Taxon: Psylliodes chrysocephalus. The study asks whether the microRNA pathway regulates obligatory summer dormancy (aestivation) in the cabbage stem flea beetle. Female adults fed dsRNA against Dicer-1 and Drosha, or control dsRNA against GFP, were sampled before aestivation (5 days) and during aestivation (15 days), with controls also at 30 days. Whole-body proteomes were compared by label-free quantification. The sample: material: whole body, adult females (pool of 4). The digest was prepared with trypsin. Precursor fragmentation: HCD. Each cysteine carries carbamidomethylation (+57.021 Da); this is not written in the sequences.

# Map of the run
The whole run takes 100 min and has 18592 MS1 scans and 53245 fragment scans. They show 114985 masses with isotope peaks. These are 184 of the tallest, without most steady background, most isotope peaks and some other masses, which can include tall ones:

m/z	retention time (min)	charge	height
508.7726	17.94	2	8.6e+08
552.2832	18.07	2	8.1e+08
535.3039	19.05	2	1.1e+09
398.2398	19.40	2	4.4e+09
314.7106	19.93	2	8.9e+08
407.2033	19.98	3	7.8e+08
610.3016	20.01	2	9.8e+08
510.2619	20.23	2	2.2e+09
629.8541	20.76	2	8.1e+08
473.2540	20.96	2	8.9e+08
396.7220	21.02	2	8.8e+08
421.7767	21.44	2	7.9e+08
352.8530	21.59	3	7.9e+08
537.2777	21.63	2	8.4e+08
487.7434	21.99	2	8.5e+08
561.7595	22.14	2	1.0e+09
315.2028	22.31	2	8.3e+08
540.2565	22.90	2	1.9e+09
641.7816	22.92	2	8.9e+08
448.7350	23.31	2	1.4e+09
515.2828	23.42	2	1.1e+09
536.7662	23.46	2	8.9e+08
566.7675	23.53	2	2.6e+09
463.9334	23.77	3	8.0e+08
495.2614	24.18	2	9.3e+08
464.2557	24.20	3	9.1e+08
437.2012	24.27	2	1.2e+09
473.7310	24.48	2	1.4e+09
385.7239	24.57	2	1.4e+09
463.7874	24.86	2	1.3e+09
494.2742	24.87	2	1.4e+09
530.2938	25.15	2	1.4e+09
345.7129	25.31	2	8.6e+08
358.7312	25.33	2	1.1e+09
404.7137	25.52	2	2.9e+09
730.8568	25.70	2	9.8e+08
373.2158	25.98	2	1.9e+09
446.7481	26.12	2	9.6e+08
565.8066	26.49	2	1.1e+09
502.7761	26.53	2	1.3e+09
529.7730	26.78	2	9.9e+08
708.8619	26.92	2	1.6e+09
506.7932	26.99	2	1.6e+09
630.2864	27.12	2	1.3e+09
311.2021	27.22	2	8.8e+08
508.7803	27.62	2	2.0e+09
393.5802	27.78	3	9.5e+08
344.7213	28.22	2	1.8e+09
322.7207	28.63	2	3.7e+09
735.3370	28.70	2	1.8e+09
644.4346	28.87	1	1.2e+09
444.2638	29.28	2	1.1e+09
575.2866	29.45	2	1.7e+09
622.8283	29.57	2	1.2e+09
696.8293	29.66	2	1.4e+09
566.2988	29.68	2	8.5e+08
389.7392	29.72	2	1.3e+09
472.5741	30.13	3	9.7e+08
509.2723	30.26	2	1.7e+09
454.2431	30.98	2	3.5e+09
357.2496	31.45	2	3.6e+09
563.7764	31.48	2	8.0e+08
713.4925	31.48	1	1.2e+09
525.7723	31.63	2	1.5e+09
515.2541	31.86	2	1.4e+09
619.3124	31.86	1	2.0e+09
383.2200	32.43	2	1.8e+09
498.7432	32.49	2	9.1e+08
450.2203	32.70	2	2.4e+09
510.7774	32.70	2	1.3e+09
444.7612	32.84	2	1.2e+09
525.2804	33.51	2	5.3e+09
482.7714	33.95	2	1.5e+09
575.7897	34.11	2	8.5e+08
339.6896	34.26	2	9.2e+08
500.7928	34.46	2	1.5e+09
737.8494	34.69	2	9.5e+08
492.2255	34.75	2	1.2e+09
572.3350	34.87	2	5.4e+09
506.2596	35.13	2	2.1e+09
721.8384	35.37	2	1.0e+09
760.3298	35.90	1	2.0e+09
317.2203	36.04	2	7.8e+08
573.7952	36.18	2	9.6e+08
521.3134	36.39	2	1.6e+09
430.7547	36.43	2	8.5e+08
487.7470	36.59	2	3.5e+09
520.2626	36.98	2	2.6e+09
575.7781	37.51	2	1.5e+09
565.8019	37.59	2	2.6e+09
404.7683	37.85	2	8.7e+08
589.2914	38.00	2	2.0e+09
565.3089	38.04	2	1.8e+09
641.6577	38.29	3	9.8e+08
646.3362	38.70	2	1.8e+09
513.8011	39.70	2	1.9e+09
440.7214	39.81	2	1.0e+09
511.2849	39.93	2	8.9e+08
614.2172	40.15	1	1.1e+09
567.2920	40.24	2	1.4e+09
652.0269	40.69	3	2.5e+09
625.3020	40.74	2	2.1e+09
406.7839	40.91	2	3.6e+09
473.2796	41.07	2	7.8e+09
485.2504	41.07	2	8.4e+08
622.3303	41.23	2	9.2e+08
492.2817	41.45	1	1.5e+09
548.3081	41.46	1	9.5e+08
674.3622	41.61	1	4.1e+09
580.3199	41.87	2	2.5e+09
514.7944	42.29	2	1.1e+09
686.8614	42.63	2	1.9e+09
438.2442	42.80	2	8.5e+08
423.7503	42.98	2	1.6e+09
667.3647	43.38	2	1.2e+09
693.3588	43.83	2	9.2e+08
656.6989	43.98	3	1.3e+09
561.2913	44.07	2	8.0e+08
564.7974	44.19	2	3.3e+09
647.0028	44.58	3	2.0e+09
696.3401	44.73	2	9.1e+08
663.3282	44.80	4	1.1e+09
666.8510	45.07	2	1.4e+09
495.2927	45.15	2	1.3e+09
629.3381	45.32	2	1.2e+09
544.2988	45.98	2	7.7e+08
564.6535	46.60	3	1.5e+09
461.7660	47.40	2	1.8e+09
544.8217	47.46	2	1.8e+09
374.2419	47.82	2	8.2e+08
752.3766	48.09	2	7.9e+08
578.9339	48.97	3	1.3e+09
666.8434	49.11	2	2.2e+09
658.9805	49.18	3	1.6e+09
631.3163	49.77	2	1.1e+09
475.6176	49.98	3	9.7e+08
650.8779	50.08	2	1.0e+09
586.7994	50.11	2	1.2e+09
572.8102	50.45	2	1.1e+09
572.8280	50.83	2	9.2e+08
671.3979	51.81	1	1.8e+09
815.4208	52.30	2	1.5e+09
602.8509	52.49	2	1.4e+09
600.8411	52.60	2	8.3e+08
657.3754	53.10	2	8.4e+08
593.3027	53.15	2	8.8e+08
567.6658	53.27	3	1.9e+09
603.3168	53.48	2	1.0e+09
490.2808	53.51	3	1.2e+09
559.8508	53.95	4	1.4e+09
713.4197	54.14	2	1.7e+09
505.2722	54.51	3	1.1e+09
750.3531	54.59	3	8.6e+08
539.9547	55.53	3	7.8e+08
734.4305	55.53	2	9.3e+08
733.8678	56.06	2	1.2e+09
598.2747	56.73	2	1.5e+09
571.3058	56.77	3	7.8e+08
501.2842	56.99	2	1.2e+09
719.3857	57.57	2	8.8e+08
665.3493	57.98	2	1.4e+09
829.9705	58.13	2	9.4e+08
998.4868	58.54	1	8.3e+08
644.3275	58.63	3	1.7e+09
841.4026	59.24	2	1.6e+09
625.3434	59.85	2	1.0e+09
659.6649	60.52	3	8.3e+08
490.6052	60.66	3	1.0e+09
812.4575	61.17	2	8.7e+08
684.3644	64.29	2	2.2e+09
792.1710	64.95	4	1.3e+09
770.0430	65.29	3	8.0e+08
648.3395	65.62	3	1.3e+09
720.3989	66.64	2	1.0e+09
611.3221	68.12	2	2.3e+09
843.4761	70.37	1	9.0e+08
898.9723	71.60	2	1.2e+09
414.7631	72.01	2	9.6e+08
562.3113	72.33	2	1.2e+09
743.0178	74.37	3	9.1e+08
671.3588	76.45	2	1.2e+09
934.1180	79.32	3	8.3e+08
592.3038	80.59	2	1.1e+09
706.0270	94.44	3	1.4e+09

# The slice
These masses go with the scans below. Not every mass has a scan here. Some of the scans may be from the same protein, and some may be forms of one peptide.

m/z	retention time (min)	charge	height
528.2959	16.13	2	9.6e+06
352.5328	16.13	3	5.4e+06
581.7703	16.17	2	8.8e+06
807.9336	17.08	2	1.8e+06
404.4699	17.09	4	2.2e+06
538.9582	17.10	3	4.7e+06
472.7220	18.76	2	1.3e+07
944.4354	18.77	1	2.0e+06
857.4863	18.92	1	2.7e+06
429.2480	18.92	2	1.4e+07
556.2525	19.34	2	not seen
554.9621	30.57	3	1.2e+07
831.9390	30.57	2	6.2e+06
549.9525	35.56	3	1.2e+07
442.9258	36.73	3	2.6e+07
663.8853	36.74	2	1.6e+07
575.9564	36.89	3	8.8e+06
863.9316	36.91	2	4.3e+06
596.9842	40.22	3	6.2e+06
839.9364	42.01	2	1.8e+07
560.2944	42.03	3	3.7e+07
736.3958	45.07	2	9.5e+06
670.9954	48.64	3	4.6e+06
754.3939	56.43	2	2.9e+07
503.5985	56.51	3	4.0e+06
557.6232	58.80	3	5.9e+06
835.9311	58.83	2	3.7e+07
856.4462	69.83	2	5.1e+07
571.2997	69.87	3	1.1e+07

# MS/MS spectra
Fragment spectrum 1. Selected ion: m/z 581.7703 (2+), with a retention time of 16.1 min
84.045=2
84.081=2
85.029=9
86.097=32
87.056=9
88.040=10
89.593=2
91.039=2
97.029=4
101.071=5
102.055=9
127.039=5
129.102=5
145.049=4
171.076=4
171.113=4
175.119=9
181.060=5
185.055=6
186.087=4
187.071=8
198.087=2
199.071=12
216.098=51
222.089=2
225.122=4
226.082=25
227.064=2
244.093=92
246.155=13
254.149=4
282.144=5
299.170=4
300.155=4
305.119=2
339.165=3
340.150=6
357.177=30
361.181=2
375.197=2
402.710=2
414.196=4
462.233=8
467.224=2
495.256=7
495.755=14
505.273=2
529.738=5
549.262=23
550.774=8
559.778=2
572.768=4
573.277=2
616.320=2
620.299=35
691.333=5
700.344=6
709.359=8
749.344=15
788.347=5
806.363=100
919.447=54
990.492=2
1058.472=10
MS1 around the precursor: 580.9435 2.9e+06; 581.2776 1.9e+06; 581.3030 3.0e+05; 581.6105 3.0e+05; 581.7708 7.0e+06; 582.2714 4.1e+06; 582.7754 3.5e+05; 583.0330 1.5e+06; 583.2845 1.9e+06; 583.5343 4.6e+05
Candidates: {"NELGEASSEAR": "confident"}
Ion assignments:
* 175.119 = y1
* 246.155 = y2
* 375.197 = y3
* 462.233 = y4
* 549.262 = y5
* 620.299 = y6
* 749.344 = y7
* 806.363 = y8
* 919.447 = y9
* 244.093 = b2
* 357.177 = b3
* 414.196 = b4
* 788.347 = b8
* 226.082 = b2-H2O
* 227.064 = b2-NH3
* 339.165 = b3-H2O
* 340.150 = b3-NH3
* 87.056 = a1
* 216.098 = a2
* 572.768 = precursor-H2O^2
* 171.113 = internal LG
* 187.071 = internal GE
* 282.144 = internal ELG-H2O
* 300.155 = internal ELG
* 84.045 = imm. E-H2O
* 86.097 = imm. L/I
* 102.055 = imm. E

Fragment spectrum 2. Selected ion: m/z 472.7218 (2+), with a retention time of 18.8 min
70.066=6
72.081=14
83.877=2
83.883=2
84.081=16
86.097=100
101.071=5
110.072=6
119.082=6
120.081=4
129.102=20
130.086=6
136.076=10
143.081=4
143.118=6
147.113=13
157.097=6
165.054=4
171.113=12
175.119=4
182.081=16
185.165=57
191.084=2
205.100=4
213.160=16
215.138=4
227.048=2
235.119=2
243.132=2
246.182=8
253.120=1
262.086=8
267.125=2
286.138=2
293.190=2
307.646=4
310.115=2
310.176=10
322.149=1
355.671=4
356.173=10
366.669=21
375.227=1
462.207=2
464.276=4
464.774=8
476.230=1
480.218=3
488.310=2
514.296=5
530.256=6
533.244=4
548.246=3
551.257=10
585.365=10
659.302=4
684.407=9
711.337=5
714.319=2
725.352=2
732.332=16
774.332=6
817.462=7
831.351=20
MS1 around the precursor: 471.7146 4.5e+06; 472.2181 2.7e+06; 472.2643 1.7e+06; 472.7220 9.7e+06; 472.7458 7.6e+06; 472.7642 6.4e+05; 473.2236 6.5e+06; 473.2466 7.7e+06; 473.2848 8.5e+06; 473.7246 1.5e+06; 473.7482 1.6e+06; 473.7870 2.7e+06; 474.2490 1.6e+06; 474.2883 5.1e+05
Candidates: {"LGDEGYYK": "confident"}
Ion assignments:
* 147.113 = y1
* 310.176 = y2
* 530.256 = y4
* 659.302 = y5
* 774.332 = y6
* 831.351 = y7
* 171.113 = b2
* 286.138 = b3
* 129.102 = y1-H2O
* 130.086 = y1-NH3
* 143.118 = a2
* 84.081 = imm. K-NH3
* 86.097 = imm. L/I
* 136.076 = imm. Y

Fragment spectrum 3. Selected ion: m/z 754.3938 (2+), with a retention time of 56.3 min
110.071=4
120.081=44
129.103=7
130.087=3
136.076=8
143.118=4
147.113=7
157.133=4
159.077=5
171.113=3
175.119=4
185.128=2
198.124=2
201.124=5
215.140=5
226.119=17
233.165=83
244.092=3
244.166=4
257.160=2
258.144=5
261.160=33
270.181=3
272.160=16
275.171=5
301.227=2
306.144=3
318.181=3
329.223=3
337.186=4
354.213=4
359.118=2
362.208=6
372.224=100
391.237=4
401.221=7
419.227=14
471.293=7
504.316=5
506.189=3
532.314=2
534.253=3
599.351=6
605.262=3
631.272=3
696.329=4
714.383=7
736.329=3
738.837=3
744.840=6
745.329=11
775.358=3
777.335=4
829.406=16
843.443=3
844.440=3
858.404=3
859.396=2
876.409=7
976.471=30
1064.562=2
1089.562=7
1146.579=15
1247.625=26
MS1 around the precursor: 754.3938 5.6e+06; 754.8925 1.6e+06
Candidates: {"FITGLFDDQVPQK": "confident"}
Ion assignments:
* 147.113 = y1
* 275.171 = y2
* 372.224 = y3
* 471.293 = y4
* 599.351 = y5
* 714.383 = y6
* 829.406 = y7
* 976.471 = y8
* 1089.562 = y9
* 1146.579 = y10
* 1247.625 = y11
* 261.160 = b2
* 362.208 = b3
* 419.227 = b4
* 532.314 = b5
* 129.103 = y1-H2O
* 130.087 = y1-NH3
* 257.160 = y2-H2O
* 258.144 = y2-NH3
* 354.213 = y3-H2O
* 401.221 = b4-H2O
* 233.165 = a2
* 391.237 = a4
* 504.316 = a5
* 143.118 = internal GL-CO
* 159.077 = internal TG
* 171.113 = internal GL
* 198.124 = internal PQ-CO
* 215.140 = internal IT
* 226.119 = internal PQ
* 244.092 = internal DQ
* 272.160 = internal ITG
* 318.181 = internal GLF
* 359.118 = internal DDQ
* 506.189 = internal FDDQ
* 120.081 = imm. F

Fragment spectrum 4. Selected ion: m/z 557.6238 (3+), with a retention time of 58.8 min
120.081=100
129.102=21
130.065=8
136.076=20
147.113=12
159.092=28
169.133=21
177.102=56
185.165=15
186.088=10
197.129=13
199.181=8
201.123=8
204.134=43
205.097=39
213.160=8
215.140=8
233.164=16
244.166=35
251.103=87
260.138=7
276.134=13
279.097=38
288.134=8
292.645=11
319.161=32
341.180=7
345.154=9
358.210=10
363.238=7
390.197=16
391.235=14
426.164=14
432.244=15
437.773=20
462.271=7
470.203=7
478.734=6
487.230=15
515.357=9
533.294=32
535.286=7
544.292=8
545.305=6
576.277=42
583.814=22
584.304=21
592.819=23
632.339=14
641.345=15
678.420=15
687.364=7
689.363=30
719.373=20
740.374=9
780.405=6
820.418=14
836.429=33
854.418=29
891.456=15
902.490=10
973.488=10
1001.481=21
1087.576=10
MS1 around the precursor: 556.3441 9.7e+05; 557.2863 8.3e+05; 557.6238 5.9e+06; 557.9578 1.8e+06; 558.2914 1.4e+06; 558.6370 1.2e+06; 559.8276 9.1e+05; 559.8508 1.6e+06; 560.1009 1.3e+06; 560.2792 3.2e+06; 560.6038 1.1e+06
Candidates: {"GFANPPPVATWTLDGK": "confident"}
Ion assignments:
* 147.113 = y1
* 204.134 = y2
* 319.161 = y3
* 432.244 = y4
* 533.294 = y5
* 719.373 = y6
* 820.418 = y7
* 891.456 = y8
* 1087.576 = y10
* 544.292 = y10^2
* 592.819 = y11^2
* 641.345 = y12^2
* 205.097 = b2
* 276.134 = b3
* 487.230 = b5
* 780.405 = b8
* 129.102 = y1-H2O
* 535.286 = y10-H2O^2
* 583.814 = y11-H2O^2
* 584.304 = y11-NH3^2
* 632.339 = y12-H2O^2
* 689.363 = y13-H2O^2
* 470.203 = b5-NH3
* 177.102 = a2
* 169.133 = internal PV-CO
* 186.088 = internal AN
* 197.129 = internal PV
* 215.140 = internal TL
* 260.138 = internal TW-CO
* 288.134 = internal TW
* 391.235 = internal PPPV
* 462.271 = internal PPPVA
* 120.081 = imm. F
* 159.092 = imm. W

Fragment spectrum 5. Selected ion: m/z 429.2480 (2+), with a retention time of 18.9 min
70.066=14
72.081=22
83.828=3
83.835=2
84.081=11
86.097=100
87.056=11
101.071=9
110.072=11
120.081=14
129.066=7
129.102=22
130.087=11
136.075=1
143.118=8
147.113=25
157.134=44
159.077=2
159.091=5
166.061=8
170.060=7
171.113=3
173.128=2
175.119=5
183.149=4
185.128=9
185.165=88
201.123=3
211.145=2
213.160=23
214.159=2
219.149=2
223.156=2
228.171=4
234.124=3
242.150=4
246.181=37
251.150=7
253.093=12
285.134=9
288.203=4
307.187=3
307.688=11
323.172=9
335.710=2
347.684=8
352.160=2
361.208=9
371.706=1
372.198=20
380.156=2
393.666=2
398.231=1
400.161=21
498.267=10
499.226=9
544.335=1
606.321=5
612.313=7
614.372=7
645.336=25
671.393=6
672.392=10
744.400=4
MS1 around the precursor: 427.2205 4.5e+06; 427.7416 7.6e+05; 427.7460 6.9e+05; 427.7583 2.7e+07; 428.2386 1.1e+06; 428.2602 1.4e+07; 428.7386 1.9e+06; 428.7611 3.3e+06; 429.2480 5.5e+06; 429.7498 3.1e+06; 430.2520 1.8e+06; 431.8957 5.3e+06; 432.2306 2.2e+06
Candidates: {"LVFHDVK": "confident"}
Ion assignments:
* 147.113 = y1
* 246.181 = y2
* 361.208 = y3
* 498.267 = y4
* 645.336 = y5
* 323.172 = y5^2
* 744.400 = y6
* 213.160 = b2
* 612.313 = b5
* 129.102 = y1-H2O
* 130.087 = y1-NH3
* 228.171 = y2-H2O
* 185.165 = a2
* 253.093 = internal HD
* 285.134 = internal FH
* 352.160 = internal HDV
* 400.161 = internal FHD
* 499.226 = internal VFHD
* 72.081 = imm. V
* 84.081 = imm. K-NH3
* 86.097 = imm. L/I
* 110.072 = imm. H
* 120.081 = imm. F

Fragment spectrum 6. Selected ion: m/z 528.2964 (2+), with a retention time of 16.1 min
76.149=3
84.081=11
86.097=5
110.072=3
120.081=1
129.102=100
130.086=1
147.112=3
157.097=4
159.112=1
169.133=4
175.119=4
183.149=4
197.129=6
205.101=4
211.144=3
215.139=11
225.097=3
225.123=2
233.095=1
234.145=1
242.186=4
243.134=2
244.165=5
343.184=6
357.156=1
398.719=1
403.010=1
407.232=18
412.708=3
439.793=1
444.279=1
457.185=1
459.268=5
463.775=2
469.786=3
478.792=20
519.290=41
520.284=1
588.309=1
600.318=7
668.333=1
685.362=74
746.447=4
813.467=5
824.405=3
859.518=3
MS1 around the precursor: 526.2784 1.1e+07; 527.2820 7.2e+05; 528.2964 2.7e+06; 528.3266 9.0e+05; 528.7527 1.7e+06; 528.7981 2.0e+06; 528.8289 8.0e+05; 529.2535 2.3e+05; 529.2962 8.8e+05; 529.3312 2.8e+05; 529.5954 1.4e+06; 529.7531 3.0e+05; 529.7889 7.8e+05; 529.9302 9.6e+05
Candidates: {"ELKPEGNLR": "fairly confident"}
Ion assignments:
* 175.119 = y1
* 459.268 = y4
* 588.309 = y5
* 685.362 = y6
* 343.184 = y6^2
* 407.232 = y7^2
* 463.775 = y8^2
* 243.134 = b2
* 668.333 = y6-NH3
* 398.719 = y7-NH3^2
* 225.123 = b2-H2O
* 215.139 = a2
* 519.290 = precursor-H2O^2
* 242.186 = internal LK
* 84.081 = imm. K-NH3
* 86.097 = imm. L/I

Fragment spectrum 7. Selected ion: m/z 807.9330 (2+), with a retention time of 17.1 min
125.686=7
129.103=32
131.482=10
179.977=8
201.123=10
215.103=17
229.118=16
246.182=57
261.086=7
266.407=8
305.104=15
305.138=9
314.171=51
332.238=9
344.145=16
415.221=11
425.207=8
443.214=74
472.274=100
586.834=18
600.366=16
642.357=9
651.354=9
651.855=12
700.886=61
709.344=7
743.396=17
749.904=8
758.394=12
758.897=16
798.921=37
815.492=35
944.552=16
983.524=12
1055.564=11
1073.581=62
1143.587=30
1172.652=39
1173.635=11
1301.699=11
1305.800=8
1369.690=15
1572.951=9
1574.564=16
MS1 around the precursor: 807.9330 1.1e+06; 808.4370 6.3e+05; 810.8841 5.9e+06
Candidates: {"VDVEVEESKKPEVK": "confident"}
Ion assignments:
* 246.182 = y2
* 472.274 = y4
* 600.366 = y5
* 815.492 = y7
* 944.552 = y8
* 1073.581 = y9
* 1172.652 = y10
* 586.834 = y10^2
* 1301.699 = y11
* 651.354 = y11^2
* 700.886 = y12^2
* 758.394 = y13^2
* 215.103 = b2
* 314.171 = b3
* 443.214 = b4
* 1143.587 = b10
* 1369.690 = b12
* 129.103 = y1-H2O
* 1055.564 = y9-H2O
* 642.357 = y11-H2O^2
* 425.207 = b4-H2O
* 415.221 = a4
* 798.921 = precursor-H2O^2
* 201.123 = internal VE-CO
* 229.118 = internal VE
* 344.145 = internal DVE
* 651.855 = y11^2 iso1
* 758.897 = y13^2 iso1

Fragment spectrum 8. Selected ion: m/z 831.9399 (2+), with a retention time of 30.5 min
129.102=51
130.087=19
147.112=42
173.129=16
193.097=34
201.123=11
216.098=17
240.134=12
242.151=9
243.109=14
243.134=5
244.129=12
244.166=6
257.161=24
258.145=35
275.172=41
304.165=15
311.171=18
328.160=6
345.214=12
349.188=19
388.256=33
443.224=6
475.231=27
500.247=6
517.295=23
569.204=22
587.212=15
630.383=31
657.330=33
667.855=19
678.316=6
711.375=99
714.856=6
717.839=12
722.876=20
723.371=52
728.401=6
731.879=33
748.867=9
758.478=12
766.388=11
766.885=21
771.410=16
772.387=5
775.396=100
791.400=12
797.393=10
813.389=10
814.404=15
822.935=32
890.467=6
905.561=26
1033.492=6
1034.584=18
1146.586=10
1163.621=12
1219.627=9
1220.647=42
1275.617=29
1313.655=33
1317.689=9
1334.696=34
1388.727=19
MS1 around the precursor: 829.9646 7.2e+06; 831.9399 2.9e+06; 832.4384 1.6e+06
Candidates: {"ISQNGEEFKLEIQK": "confident"}
Ion assignments:
* 147.112 = y1
* 275.172 = y2
* 388.256 = y3
* 517.295 = y4
* 630.383 = y5
* 758.478 = y6
* 1034.584 = y8
* 1163.621 = y9
* 1220.647 = y10
* 1334.696 = y11
* 667.855 = y11^2
* 731.879 = y12^2
* 775.396 = y13^2
* 201.123 = b2
* 443.224 = b4
* 500.247 = b5
* 1033.492 = b9
* 1146.586 = b10
* 1275.617 = b11
* 129.102 = y1-H2O
* 130.087 = y1-NH3
* 257.161 = y2-H2O
* 258.145 = y2-NH3
* 722.876 = y12-H2O^2
* 723.371 = y12-NH3^2
* 766.388 = y13-H2O^2
* 766.885 = y13-NH3^2
* 311.171 = b3-H2O
* 173.129 = a2
* 822.935 = precursor-H2O^2
* 216.098 = internal SQ
* 242.151 = internal IQ
* 243.109 = internal QN
* 243.134 = internal LE

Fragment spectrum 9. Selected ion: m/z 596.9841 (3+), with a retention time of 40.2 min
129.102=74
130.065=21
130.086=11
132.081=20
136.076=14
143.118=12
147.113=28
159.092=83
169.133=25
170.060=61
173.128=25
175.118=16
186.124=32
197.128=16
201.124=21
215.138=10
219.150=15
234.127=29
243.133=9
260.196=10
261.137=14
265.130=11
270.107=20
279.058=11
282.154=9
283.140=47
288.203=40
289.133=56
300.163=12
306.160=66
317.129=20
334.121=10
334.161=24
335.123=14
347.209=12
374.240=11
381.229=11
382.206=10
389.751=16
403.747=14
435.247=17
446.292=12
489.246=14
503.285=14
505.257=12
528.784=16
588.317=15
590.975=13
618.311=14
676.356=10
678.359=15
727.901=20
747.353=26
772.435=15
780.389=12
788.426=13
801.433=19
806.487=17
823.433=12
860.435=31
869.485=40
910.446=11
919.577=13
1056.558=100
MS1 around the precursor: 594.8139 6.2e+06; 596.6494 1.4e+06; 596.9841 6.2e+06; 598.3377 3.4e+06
Candidates: {"WFVNGKPVIEDENIK via the M+1 peak": "confident"}
Ion assignments:
* 147.113 = y1
* 260.196 = y2
* 374.240 = y3
* 503.285 = y4
* 618.311 = y5
* 747.353 = y6
* 860.435 = y7
* 1056.558 = y9
* 528.784 = y9^2
* 678.359 = y12^2
* 727.901 = y13^2
* 801.433 = y14^2
* 129.102 = y1-H2O
* 130.086 = y1-NH3
* 306.160 = a2
* 590.975 = precursor-NH3^3
* 159.092 = imm. W

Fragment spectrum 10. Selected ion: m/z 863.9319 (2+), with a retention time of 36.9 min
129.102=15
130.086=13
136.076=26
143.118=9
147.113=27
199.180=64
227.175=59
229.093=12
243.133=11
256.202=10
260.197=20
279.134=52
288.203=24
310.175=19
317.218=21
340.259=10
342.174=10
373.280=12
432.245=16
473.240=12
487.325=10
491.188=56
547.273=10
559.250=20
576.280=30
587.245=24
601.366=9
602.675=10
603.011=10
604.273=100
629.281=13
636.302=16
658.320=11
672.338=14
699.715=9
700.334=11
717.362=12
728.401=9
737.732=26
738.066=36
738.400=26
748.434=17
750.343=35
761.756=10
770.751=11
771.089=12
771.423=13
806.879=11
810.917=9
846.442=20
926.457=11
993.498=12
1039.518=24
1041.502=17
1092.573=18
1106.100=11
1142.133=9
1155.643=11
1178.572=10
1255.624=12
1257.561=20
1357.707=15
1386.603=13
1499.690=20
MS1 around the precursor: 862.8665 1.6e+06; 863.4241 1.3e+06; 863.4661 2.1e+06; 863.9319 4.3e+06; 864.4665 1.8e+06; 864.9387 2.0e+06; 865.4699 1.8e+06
Candidates: {"IILESEDHEIDDGLK via the M+1 peak": "confident"}
Ion assignments:
* 147.113 = y1
* 260.197 = y2
* 317.218 = y3
* 432.245 = y4
* 547.273 = y5
* 926.457 = y8
* 1257.561 = y11
* 629.281 = y11^2
* 1386.603 = y12
* 1499.690 = y13
* 750.343 = y13^2
* 806.879 = y14^2
* 227.175 = b2
* 340.259 = b3
* 129.102 = y1-H2O
* 130.086 = y1-NH3
* 199.180 = a2

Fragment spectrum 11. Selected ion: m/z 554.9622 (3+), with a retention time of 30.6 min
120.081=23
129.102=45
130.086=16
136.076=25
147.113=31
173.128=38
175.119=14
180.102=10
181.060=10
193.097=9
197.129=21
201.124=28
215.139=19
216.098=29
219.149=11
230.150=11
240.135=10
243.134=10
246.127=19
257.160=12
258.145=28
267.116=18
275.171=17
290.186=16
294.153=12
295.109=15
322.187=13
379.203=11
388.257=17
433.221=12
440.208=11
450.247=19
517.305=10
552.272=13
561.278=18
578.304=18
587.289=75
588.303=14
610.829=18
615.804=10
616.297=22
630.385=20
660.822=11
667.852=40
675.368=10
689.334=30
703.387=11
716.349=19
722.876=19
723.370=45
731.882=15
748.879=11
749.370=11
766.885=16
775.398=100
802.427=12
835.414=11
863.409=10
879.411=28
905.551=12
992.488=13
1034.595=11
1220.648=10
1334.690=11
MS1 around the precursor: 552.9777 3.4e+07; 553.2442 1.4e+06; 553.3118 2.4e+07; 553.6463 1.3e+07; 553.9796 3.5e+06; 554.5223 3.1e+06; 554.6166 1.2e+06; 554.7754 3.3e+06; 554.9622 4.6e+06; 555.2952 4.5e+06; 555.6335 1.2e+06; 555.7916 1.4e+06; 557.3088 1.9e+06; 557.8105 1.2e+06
Same neutral mass as scan 8, at another charge and at about the same time. The peaks in common include that scan's y4, y5, y8, y10, y11, y11^2, y12^2 and y13^2.
Candidates: {"ISQNGEEFKLEIQK": "confident"}
Ion assignments:
* 147.113 = y1
* 275.171 = y2
* 388.257 = y3
* 517.305 = y4
* 630.385 = y5
* 905.551 = y7
* 1034.595 = y8
* 1220.648 = y10
* 610.829 = y10^2
* 1334.690 = y11
* 667.852 = y11^2
* 731.882 = y12^2
* 775.398 = y13^2
* 201.124 = b2
* 129.102 = y1-H2O
* 130.086 = y1-NH3
* 257.160 = y2-H2O
* 258.145 = y2-NH3
* 722.876 = y12-H2O^2
* 723.370 = y12-NH3^2
* 766.885 = y13-NH3^2
* 173.128 = a2
* 215.139 = internal LE-CO
* 216.098 = internal SQ
* 243.134 = internal LE
* 120.081 = imm. F

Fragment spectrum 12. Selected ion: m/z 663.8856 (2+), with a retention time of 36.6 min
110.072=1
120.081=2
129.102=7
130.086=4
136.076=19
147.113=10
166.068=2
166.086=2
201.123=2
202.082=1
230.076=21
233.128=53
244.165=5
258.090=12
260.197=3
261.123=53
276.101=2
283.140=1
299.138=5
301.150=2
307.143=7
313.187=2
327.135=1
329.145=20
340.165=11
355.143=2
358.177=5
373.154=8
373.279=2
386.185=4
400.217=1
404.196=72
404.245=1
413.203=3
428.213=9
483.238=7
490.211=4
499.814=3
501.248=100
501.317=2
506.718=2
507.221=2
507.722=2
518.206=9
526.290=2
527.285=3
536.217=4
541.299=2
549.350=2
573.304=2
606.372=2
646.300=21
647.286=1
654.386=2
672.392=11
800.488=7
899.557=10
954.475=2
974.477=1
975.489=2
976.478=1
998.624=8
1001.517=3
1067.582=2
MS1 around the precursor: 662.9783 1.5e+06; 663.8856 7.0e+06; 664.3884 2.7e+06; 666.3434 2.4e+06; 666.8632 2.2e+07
Candidates: {"DNVVVKPSDLIK": "confident"}
Ion assignments:
* 147.113 = y1
* 260.197 = y2
* 373.279 = y3
* 672.392 = y6
* 800.488 = y7
* 899.557 = y8
* 998.624 = y9
* 499.814 = y9^2
* 549.350 = y10^2
* 606.372 = y11^2
* 230.076 = b2
* 329.145 = b3
* 428.213 = b4
* 527.285 = b5
* 1067.582 = b10
* 129.102 = y1-H2O
* 130.086 = y1-NH3
* 654.386 = y6-H2O
* 202.082 = a2
* 301.150 = a3
* 400.217 = a4
* 313.187 = internal NVV
* 413.203 = internal PSDL
* 526.290 = internal PSDLI

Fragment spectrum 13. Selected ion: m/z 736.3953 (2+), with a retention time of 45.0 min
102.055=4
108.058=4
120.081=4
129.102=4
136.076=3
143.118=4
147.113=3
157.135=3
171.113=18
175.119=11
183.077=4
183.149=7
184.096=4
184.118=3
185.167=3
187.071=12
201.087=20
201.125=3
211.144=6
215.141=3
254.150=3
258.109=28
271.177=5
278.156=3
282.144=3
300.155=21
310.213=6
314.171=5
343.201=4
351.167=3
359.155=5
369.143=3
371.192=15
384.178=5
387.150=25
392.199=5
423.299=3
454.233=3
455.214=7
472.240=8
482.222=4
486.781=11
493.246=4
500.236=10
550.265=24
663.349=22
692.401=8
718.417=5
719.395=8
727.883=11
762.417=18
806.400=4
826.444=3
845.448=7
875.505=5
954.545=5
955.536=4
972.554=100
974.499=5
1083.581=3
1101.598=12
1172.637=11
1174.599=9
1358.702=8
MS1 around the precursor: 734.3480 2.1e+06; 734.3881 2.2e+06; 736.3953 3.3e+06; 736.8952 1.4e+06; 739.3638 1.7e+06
Candidates: {"IGEAEPIVLGTNMK": "confident"}
Ion assignments:
* 147.113 = y1
* 278.156 = y2
* 392.199 = y3
* 493.246 = y4
* 550.265 = y5
* 663.349 = y6
* 762.417 = y7
* 875.505 = y8
* 972.554 = y9
* 486.781 = y9^2
* 1101.598 = y10
* 1172.637 = y11
* 1358.702 = y13
* 171.113 = b2
* 300.155 = b3
* 371.192 = b4
* 500.236 = b5
* 129.102 = y1-H2O
* 954.545 = y9-H2O
* 955.536 = y9-NH3
* 1083.581 = y10-H2O
* 282.144 = b3-H2O
* 482.222 = b5-H2O
* 143.118 = a2
* 343.201 = a4
* 472.240 = a5
* 727.883 = precursor-NH3^2
* 183.077 = internal EA-H2O
* 183.149 = internal PI-CO
* 187.071 = internal GE
* 201.087 = internal EA
* 211.144 = internal PI
* 258.109 = internal GEA
* 310.213 = internal PIV
* 387.150 = internal GEAE
* 423.299 = internal PIVL
* 102.055 = imm. E

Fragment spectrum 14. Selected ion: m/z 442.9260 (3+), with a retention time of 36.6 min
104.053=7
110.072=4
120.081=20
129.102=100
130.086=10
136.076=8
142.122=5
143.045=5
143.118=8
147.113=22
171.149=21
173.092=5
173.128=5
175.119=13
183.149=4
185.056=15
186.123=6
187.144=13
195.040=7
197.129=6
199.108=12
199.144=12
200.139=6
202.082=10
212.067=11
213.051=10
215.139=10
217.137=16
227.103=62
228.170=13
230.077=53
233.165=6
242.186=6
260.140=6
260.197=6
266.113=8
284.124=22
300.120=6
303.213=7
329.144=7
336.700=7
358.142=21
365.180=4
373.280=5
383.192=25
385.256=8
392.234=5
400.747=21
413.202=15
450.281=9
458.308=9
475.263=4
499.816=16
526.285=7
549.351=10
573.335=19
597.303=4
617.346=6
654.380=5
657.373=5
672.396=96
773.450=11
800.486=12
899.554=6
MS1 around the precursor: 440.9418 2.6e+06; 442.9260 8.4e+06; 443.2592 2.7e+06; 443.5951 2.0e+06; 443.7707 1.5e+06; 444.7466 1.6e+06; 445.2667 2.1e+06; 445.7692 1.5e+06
The same neutral mass as scan 12, at another charge and at about the same time. The peaks in common include scan 12's y1, y2, y3, y6, y7, y8, y9^2 and y10^2.
Candidates: {"DNVVVKPSDLIK": "confident"}
Ion assignments:
* 147.113 = y1
* 260.197 = y2
* 373.280 = y3
* 187.144 = y3^2
* 672.396 = y6
* 336.700 = y6^2
* 800.486 = y7
* 400.747 = y7^2
* 899.554 = y8
* 450.281 = y8^2
* 499.816 = y9^2
* 549.351 = y10^2
* 230.077 = b2
* 329.144 = b3
* 129.102 = y1-H2O
* 130.086 = y1-NH3
* 242.186 = y2-H2O
* 654.380 = y6-H2O
* 392.234 = y7-NH3^2
* 212.067 = b2-H2O
* 213.051 = b2-NH3
* 202.082 = a2
* 300.120 = internal PSD
* 413.202 = internal PSDL
* 526.285 = internal PSDLI

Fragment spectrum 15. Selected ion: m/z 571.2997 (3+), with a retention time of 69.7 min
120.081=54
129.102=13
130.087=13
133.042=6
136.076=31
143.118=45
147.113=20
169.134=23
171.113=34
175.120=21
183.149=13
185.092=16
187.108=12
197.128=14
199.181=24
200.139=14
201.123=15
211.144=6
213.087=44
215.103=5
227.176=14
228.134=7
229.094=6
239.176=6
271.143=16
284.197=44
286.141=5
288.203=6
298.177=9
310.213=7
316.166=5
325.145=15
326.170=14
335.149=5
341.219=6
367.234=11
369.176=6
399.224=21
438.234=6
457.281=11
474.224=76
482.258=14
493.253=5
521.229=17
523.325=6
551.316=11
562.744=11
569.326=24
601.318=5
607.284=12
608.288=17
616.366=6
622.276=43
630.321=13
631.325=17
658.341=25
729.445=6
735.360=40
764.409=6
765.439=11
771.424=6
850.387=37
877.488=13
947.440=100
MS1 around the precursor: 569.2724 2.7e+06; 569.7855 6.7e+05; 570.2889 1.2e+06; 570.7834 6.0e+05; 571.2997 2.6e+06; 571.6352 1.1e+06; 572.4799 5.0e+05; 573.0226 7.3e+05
Candidates: {"AVIIGDPVPDITWCR": "confident"}
Ion assignments:
* 175.120 = y1
* 335.149 = y2
* 521.229 = y3
* 622.276 = y4
* 735.360 = y5
* 850.387 = y6
* 947.440 = y7
* 474.224 = y7^2
* 171.113 = b2
* 284.197 = b3
* 569.326 = b6
* 551.316 = b6-H2O
* 143.118 = a2
* 169.134 = internal PV-CO
* 185.092 = internal DP-CO
* 197.128 = internal PV
* 199.181 = internal II-CO
* 213.087 = internal DP
* 227.176 = internal II
* 286.141 = internal IGD
* 326.170 = internal PDI
* 369.176 = internal GDPV
* 399.224 = internal IIGD
* 133.042 = imm. C(cam)

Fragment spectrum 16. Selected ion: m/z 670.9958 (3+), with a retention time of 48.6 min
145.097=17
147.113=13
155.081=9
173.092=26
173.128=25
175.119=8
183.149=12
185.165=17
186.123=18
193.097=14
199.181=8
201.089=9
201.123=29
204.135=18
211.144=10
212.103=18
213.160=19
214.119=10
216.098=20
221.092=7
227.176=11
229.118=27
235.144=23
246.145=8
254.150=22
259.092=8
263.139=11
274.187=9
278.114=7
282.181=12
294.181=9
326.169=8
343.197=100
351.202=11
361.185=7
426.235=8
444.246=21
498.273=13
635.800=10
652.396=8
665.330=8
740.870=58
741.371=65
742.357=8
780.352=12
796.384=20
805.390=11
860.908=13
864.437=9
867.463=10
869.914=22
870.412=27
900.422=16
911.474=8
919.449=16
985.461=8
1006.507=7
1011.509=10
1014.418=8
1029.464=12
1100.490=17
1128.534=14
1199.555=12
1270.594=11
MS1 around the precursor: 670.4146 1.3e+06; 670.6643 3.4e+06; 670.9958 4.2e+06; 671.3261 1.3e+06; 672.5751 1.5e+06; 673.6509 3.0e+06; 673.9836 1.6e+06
Candidates: {"ATVEEPLAVDKDEDFFGK via the M+1 peak": "confident"}
Ion assignments:
* 147.113 = y1
* 204.135 = y2
* 351.202 = y3
* 498.273 = y4
* 985.461 = y8
* 1100.490 = y9
* 1199.555 = y10
* 1270.594 = y11
* 635.800 = y11^2
* 740.870 = y13^2
* 805.390 = y14^2
* 869.914 = y15^2
* 919.449 = y16^2
* 173.092 = b2
* 186.123 = y2-H2O
* 796.384 = y14-H2O^2
* 860.908 = y15-H2O^2
* 155.081 = b2-H2O
* 254.150 = b3-H2O
* 145.097 = a2
* 282.181 = internal PLA
* 343.197 = internal VDK
* 741.371 = y13^2 iso1
* 870.412 = y15^2 iso1

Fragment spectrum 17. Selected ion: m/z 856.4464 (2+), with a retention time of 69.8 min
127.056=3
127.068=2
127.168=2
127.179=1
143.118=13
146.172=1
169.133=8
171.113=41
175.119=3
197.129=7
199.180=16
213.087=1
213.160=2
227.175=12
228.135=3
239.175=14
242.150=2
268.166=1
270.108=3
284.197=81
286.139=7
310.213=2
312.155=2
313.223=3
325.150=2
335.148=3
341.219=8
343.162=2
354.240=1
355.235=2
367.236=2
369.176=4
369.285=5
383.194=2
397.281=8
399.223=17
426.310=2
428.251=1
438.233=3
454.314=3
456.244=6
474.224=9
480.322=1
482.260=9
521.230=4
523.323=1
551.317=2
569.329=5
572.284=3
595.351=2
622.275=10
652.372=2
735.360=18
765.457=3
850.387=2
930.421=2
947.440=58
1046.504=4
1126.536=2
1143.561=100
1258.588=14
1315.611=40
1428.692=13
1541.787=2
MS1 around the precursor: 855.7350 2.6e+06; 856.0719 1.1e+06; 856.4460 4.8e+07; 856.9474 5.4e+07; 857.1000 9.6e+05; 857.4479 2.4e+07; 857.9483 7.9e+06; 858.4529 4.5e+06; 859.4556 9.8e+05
The same neutral mass as scan 15, at another charge and at about the same time. Shared peaks include scan 15's y1, y2, y3, y4, y5, y6, y7 and y7^2.
Candidates: {"AVIIGDPVPDITWCR": "confident"}
Ion assignments:
* 175.119 = y1
* 335.148 = y2
* 521.230 = y3
* 622.275 = y4
* 735.360 = y5
* 850.387 = y6
* 947.440 = y7
* 474.224 = y7^2
* 1046.504 = y8
* 1143.561 = y9
* 572.284 = y9^2
* 1258.588 = y10
* 1315.611 = y11
* 1428.692 = y12
* 1541.787 = y13
* 171.113 = b2
* 284.197 = b3
* 397.281 = b4
* 569.329 = b6
* 765.457 = b8
* 930.421 = y7-NH3
* 1126.536 = y9-NH3
* 551.317 = b6-H2O
* 143.118 = a2
* 369.285 = a4
* 169.133 = internal PV-CO
* 197.129 = internal PV
* 199.180 = internal II-CO
* 213.087 = internal DP
* 213.160 = internal VI
* 227.175 = internal II
* 270.108 = internal GDP
* 286.139 = internal IGD
* 312.155 = internal DPV
* 369.176 = internal GDPV
* 383.194 = internal IGDP
* 399.223 = internal IIGD

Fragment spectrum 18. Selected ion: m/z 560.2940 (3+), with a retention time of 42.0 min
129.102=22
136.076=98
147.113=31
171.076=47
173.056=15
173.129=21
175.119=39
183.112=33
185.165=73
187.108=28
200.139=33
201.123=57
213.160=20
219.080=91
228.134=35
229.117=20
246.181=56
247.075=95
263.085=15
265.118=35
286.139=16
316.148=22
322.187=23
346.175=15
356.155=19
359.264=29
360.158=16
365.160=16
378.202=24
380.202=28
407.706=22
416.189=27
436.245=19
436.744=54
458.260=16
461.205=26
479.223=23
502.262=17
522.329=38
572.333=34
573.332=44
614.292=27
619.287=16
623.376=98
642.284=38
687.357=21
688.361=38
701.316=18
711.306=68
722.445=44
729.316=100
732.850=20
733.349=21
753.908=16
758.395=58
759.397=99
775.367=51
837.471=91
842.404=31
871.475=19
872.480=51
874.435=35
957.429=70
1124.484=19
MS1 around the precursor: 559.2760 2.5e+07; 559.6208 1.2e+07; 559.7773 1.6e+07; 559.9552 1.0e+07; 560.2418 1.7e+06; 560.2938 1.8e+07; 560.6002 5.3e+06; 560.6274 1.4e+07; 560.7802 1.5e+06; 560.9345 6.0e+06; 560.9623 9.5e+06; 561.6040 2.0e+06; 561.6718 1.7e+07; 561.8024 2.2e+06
Candidates: {"DGSRPESLDVTYIVK": "confident"}
Ion assignments:
* 147.113 = y1
* 246.181 = y2
* 359.264 = y3
* 522.329 = y4
* 623.376 = y5
* 722.445 = y6
* 837.471 = y7
* 753.908 = y13^2
* 173.056 = b2
* 416.189 = b4
* 642.284 = b6
* 729.316 = b7
* 365.160 = b7^2
* 842.404 = b8
* 957.429 = b9
* 129.102 = y1-H2O
* 711.306 = b7-H2O
* 356.155 = b7-H2O^2
* 614.292 = a6
* 701.316 = a7
* 316.148 = internal SLD
* 378.202 = internal TYI
* 136.076 = imm. Y

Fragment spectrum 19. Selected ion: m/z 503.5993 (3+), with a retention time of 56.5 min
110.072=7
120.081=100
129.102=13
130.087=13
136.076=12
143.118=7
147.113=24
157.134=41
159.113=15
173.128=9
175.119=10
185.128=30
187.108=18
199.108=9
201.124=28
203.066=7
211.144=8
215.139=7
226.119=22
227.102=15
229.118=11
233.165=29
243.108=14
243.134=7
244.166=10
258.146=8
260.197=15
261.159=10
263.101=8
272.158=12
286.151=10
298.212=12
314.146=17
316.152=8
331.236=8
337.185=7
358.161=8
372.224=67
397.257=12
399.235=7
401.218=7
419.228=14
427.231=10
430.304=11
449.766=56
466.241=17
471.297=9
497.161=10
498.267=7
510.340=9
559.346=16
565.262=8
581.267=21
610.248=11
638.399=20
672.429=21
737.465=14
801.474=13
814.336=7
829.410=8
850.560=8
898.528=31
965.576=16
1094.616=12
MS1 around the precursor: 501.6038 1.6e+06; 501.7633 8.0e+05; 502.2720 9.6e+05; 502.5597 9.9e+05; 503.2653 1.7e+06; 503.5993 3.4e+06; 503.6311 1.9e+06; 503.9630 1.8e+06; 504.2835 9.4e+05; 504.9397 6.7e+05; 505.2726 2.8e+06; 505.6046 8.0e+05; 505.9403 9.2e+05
Candidates: {"FITGLFDDQVPQK via the M+1 peak": "confident"}
Ion assignments:
* 147.113 = y1
* 372.224 = y3
* 471.297 = y4
* 829.410 = y7
* 261.159 = b2
* 419.228 = b4
* 129.102 = y1-H2O
* 130.087 = y1-NH3
* 258.146 = y2-NH3
* 401.218 = b4-H2O
* 233.165 = a2
* 272.158 = internal ITG
* 120.081 = imm. F

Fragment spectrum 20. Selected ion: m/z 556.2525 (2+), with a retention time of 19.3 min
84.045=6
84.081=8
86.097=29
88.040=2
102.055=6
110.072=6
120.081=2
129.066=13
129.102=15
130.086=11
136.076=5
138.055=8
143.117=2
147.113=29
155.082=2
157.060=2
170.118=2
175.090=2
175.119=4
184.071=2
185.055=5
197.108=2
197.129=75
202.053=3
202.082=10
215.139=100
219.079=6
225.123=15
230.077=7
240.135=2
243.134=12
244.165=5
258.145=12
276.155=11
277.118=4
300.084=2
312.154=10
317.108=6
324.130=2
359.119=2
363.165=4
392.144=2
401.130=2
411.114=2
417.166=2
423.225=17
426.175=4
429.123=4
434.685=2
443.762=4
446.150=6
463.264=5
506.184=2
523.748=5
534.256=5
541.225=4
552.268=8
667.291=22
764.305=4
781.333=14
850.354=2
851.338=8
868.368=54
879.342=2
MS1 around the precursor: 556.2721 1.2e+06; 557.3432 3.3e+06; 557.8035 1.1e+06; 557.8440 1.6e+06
Candidates: {"EISNDEFEK via the M+1 peak": "confident"}
Ion assignments:
* 147.113 = y1
* 276.155 = y2
* 423.225 = y3
* 552.268 = y4
* 667.291 = y5
* 781.333 = y6
* 868.368 = y7
* 434.685 = y7^2
* 243.134 = b2
* 129.102 = y1-H2O
* 130.086 = y1-NH3
* 258.145 = y2-H2O
* 534.256 = y4-H2O
* 764.305 = y6-NH3
* 850.354 = y7-H2O
* 851.338 = y7-NH3
* 426.175 = y7-NH3^2
* 225.123 = b2-H2O
* 312.154 = b3-H2O
* 541.225 = b5-H2O
* 102.055 = a1
* 215.139 = a2
* 184.071 = internal SN-H2O
* 202.082 = internal SN
* 230.077 = internal ND
* 277.118 = internal EF
* 317.108 = internal SND
* 359.119 = internal NDE
* 392.144 = internal DEF
* 446.150 = internal SNDE
* 84.045 = imm. E-H2O
* 84.081 = imm. K-NH3
* 86.097 = imm. L/I
* 88.040 = imm. D
* 120.081 = imm. F

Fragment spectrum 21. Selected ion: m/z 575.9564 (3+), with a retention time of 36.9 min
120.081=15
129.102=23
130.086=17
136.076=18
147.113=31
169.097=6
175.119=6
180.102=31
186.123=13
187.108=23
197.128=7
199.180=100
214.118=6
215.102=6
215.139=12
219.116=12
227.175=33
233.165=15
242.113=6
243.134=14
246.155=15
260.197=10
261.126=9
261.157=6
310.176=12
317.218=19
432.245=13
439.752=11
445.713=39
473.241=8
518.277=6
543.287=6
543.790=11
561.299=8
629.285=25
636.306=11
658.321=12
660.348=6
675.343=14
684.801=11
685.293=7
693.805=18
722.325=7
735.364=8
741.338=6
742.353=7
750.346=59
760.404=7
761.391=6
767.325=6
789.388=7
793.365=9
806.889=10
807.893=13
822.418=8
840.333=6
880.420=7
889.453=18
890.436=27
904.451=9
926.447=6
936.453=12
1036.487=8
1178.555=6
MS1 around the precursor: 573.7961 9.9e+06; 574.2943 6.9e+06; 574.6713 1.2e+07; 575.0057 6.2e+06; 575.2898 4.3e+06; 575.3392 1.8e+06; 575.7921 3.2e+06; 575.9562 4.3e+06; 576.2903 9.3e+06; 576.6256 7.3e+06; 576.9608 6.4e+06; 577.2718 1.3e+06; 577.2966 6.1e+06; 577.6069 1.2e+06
Candidates: {"IILESEDHEIDDGLK": "confident"}
Ion assignments:
* 147.113 = y1
* 260.197 = y2
* 317.218 = y3
* 432.245 = y4
* 629.285 = y11^2
* 693.805 = y12^2
* 750.346 = y13^2
* 806.889 = y14^2
* 227.175 = b2
* 129.102 = y1-H2O
* 130.086 = y1-NH3
* 684.801 = y12-H2O^2
* 685.293 = y12-NH3^2
* 741.338 = y13-H2O^2
* 199.180 = a2
* 215.139 = internal LE-CO
* 243.134 = internal LE

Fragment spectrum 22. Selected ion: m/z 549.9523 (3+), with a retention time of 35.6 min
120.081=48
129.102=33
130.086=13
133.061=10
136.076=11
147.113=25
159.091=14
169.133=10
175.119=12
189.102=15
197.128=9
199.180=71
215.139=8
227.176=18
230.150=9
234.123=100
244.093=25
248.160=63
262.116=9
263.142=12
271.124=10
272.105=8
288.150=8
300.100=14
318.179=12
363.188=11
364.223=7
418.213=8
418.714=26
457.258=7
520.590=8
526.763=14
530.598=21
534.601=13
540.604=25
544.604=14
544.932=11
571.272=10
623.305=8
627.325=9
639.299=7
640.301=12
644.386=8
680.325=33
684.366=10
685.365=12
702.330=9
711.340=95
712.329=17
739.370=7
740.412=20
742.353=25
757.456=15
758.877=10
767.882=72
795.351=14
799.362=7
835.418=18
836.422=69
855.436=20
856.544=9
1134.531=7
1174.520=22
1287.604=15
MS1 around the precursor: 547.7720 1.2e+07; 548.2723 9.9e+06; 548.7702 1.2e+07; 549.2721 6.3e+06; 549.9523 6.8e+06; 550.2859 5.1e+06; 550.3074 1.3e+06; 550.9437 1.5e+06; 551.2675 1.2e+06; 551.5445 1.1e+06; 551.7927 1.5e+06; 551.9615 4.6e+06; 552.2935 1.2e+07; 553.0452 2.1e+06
Candidates: {"ILMRPEIDGPYDTK": "confident"}
Ion assignments:
* 147.113 = y1
* 248.160 = y2
* 363.188 = y3
* 623.305 = y5
* 680.325 = y6
* 795.351 = y7
* 1134.531 = y10
* 711.340 = y12^2
* 767.882 = y13^2
* 227.176 = b2
* 740.412 = b6
* 129.102 = y1-H2O
* 130.086 = y1-NH3
* 230.150 = y2-H2O
* 702.330 = y12-H2O^2
* 758.877 = y13-H2O^2
* 199.180 = a2
* 136.076 = imm. Y

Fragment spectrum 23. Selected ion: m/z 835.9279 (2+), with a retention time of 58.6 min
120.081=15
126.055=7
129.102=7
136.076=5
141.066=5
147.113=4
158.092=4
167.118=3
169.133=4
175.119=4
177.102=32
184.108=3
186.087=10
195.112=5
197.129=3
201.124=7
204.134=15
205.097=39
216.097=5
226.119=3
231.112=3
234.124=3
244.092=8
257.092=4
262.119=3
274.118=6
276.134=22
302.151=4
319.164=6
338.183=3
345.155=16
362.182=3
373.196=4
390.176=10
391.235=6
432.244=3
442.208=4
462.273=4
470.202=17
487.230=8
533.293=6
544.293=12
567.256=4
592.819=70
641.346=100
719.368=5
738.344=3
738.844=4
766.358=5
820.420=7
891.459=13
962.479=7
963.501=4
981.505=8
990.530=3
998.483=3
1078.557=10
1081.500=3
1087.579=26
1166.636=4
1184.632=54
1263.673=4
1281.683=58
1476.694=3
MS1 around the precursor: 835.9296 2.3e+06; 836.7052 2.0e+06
Same neutral mass as scan 4, in a different charge state and at about the same time. The peaks in common include that scan's y5, y6, y7, y8, y10, y10^2, y11^2 and y12^2.
Candidates: {"GFANPPPVATWTLDGK": "confident"}
Ion assignments:
* 147.113 = y1
* 204.134 = y2
* 319.164 = y3
* 432.244 = y4
* 533.293 = y5
* 719.368 = y6
* 820.420 = y7
* 891.459 = y8
* 990.530 = y9
* 1087.579 = y10
* 544.293 = y10^2
* 1184.632 = y11
* 592.819 = y11^2
* 1281.683 = y12
* 641.346 = y12^2
* 205.097 = b2
* 276.134 = b3
* 390.176 = b4
* 487.230 = b5
* 129.102 = y1-H2O
* 1263.673 = y12-H2O
* 470.202 = b5-NH3
* 567.256 = b6-NH3
* 177.102 = a2
* 362.182 = a4
* 158.092 = internal AN-CO
* 167.118 = internal PP-CO
* 169.133 = internal PV-CO
* 186.087 = internal AN
* 195.112 = internal PP
* 197.129 = internal PV
* 391.235 = internal PPPV
* 462.273 = internal PPPVA
* 120.081 = imm. F

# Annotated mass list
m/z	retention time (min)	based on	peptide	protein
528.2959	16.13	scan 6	ELKPEGNLR	Obscurin (A0A9P0GFX6)
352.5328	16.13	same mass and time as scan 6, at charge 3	ELKPEGNLR	Obscurin (A0A9P0GFX6)
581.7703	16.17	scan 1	NELGEASSEAR	Obscurin (A0A9P0GFX6)
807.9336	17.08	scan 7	VDVEVEESKKPEVK	Obscurin (A0A9P0GFX6)
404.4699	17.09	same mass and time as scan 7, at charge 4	VDVEVEESKKPEVK	Obscurin (A0A9P0GFX6)
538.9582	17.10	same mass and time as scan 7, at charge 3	VDVEVEESKKPEVK	Obscurin (A0A9P0GFX6)
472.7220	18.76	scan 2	LGDEGYYK	Obscurin (A0A9P0GFX6)
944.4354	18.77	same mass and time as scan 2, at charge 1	LGDEGYYK	Obscurin (A0A9P0GFX6)
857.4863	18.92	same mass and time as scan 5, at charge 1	LVFHDVK	Obscurin (A0A9P0GFX6)
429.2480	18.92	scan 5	LVFHDVK	Obscurin (A0A9P0GFX6)
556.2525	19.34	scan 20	EISNDEFEK via the M+1 peak	Obscurin (A0A9P0GFX6)
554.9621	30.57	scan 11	ISQNGEEFKLEIQK	Obscurin (A0A9P0GFX6)
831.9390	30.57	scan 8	ISQNGEEFKLEIQK	Obscurin (A0A9P0GFX6)
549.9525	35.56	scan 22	ILMRPEIDGPYDTK	Obscurin (A0A9P0GFX6)
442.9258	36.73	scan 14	DNVVVKPSDLIK	Obscurin (A0A9P0GFX6)
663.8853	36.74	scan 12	DNVVVKPSDLIK	Obscurin (A0A9P0GFX6)
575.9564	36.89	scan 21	IILESEDHEIDDGLK	Obscurin (A0A9P0GFX6)
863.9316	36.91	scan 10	IILESEDHEIDDGLK via the M+1 peak	Obscurin (A0A9P0GFX6)
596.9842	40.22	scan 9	WFVNGKPVIEDENIK via the M+1 peak	Obscurin (A0A9P0GFX6)
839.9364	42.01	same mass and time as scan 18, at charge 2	DGSRPESLDVTYIVK	Obscurin (A0A9P0GFX6)
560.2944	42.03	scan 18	DGSRPESLDVTYIVK	Obscurin (A0A9P0GFX6)
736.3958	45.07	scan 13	IGEAEPIVLGTNMK	Obscurin (A0A9P0GFX6)
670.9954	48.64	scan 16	ATVEEPLAVDKDEDFFGK via the M+1 peak	Obscurin (A0A9P0GFX6)
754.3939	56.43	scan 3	FITGLFDDQVPQK	Obscurin (A0A9P0GFX6)
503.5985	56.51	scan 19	FITGLFDDQVPQK via the M+1 peak	Obscurin (A0A9P0GFX6)
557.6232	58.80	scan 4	GFANPPPVATWTLDGK	Obscurin (A0A9P0GFX6)
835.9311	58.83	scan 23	GFANPPPVATWTLDGK	Obscurin (A0A9P0GFX6)
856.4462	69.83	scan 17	AVIIGDPVPDITWCR	Obscurin (A0A9P0GFX6)
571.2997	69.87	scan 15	AVIIGDPVPDITWCR	Obscurin (A0A9P0GFX6)

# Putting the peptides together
- Scans 1, 2, 3, 4, 5, 6, 7, 8, 9, 10, 11, 12, 13, 14, 15, 16, 17, 18, 19, 20, 21, 22 and 23: 17 peptides of Obscurin (PSYICH_LOCUS8494, A0A9P0GFX6). These scans cover residues 1754-1767, 1953-1970, 2029-2082, 2085-2098, 2156-2170, 2174-2182, 2185-2199, 2237-2250, 2276-2287, 2299-2313, 2318-2328, 2344-2356 and 2375-2389 of its 4436 residues.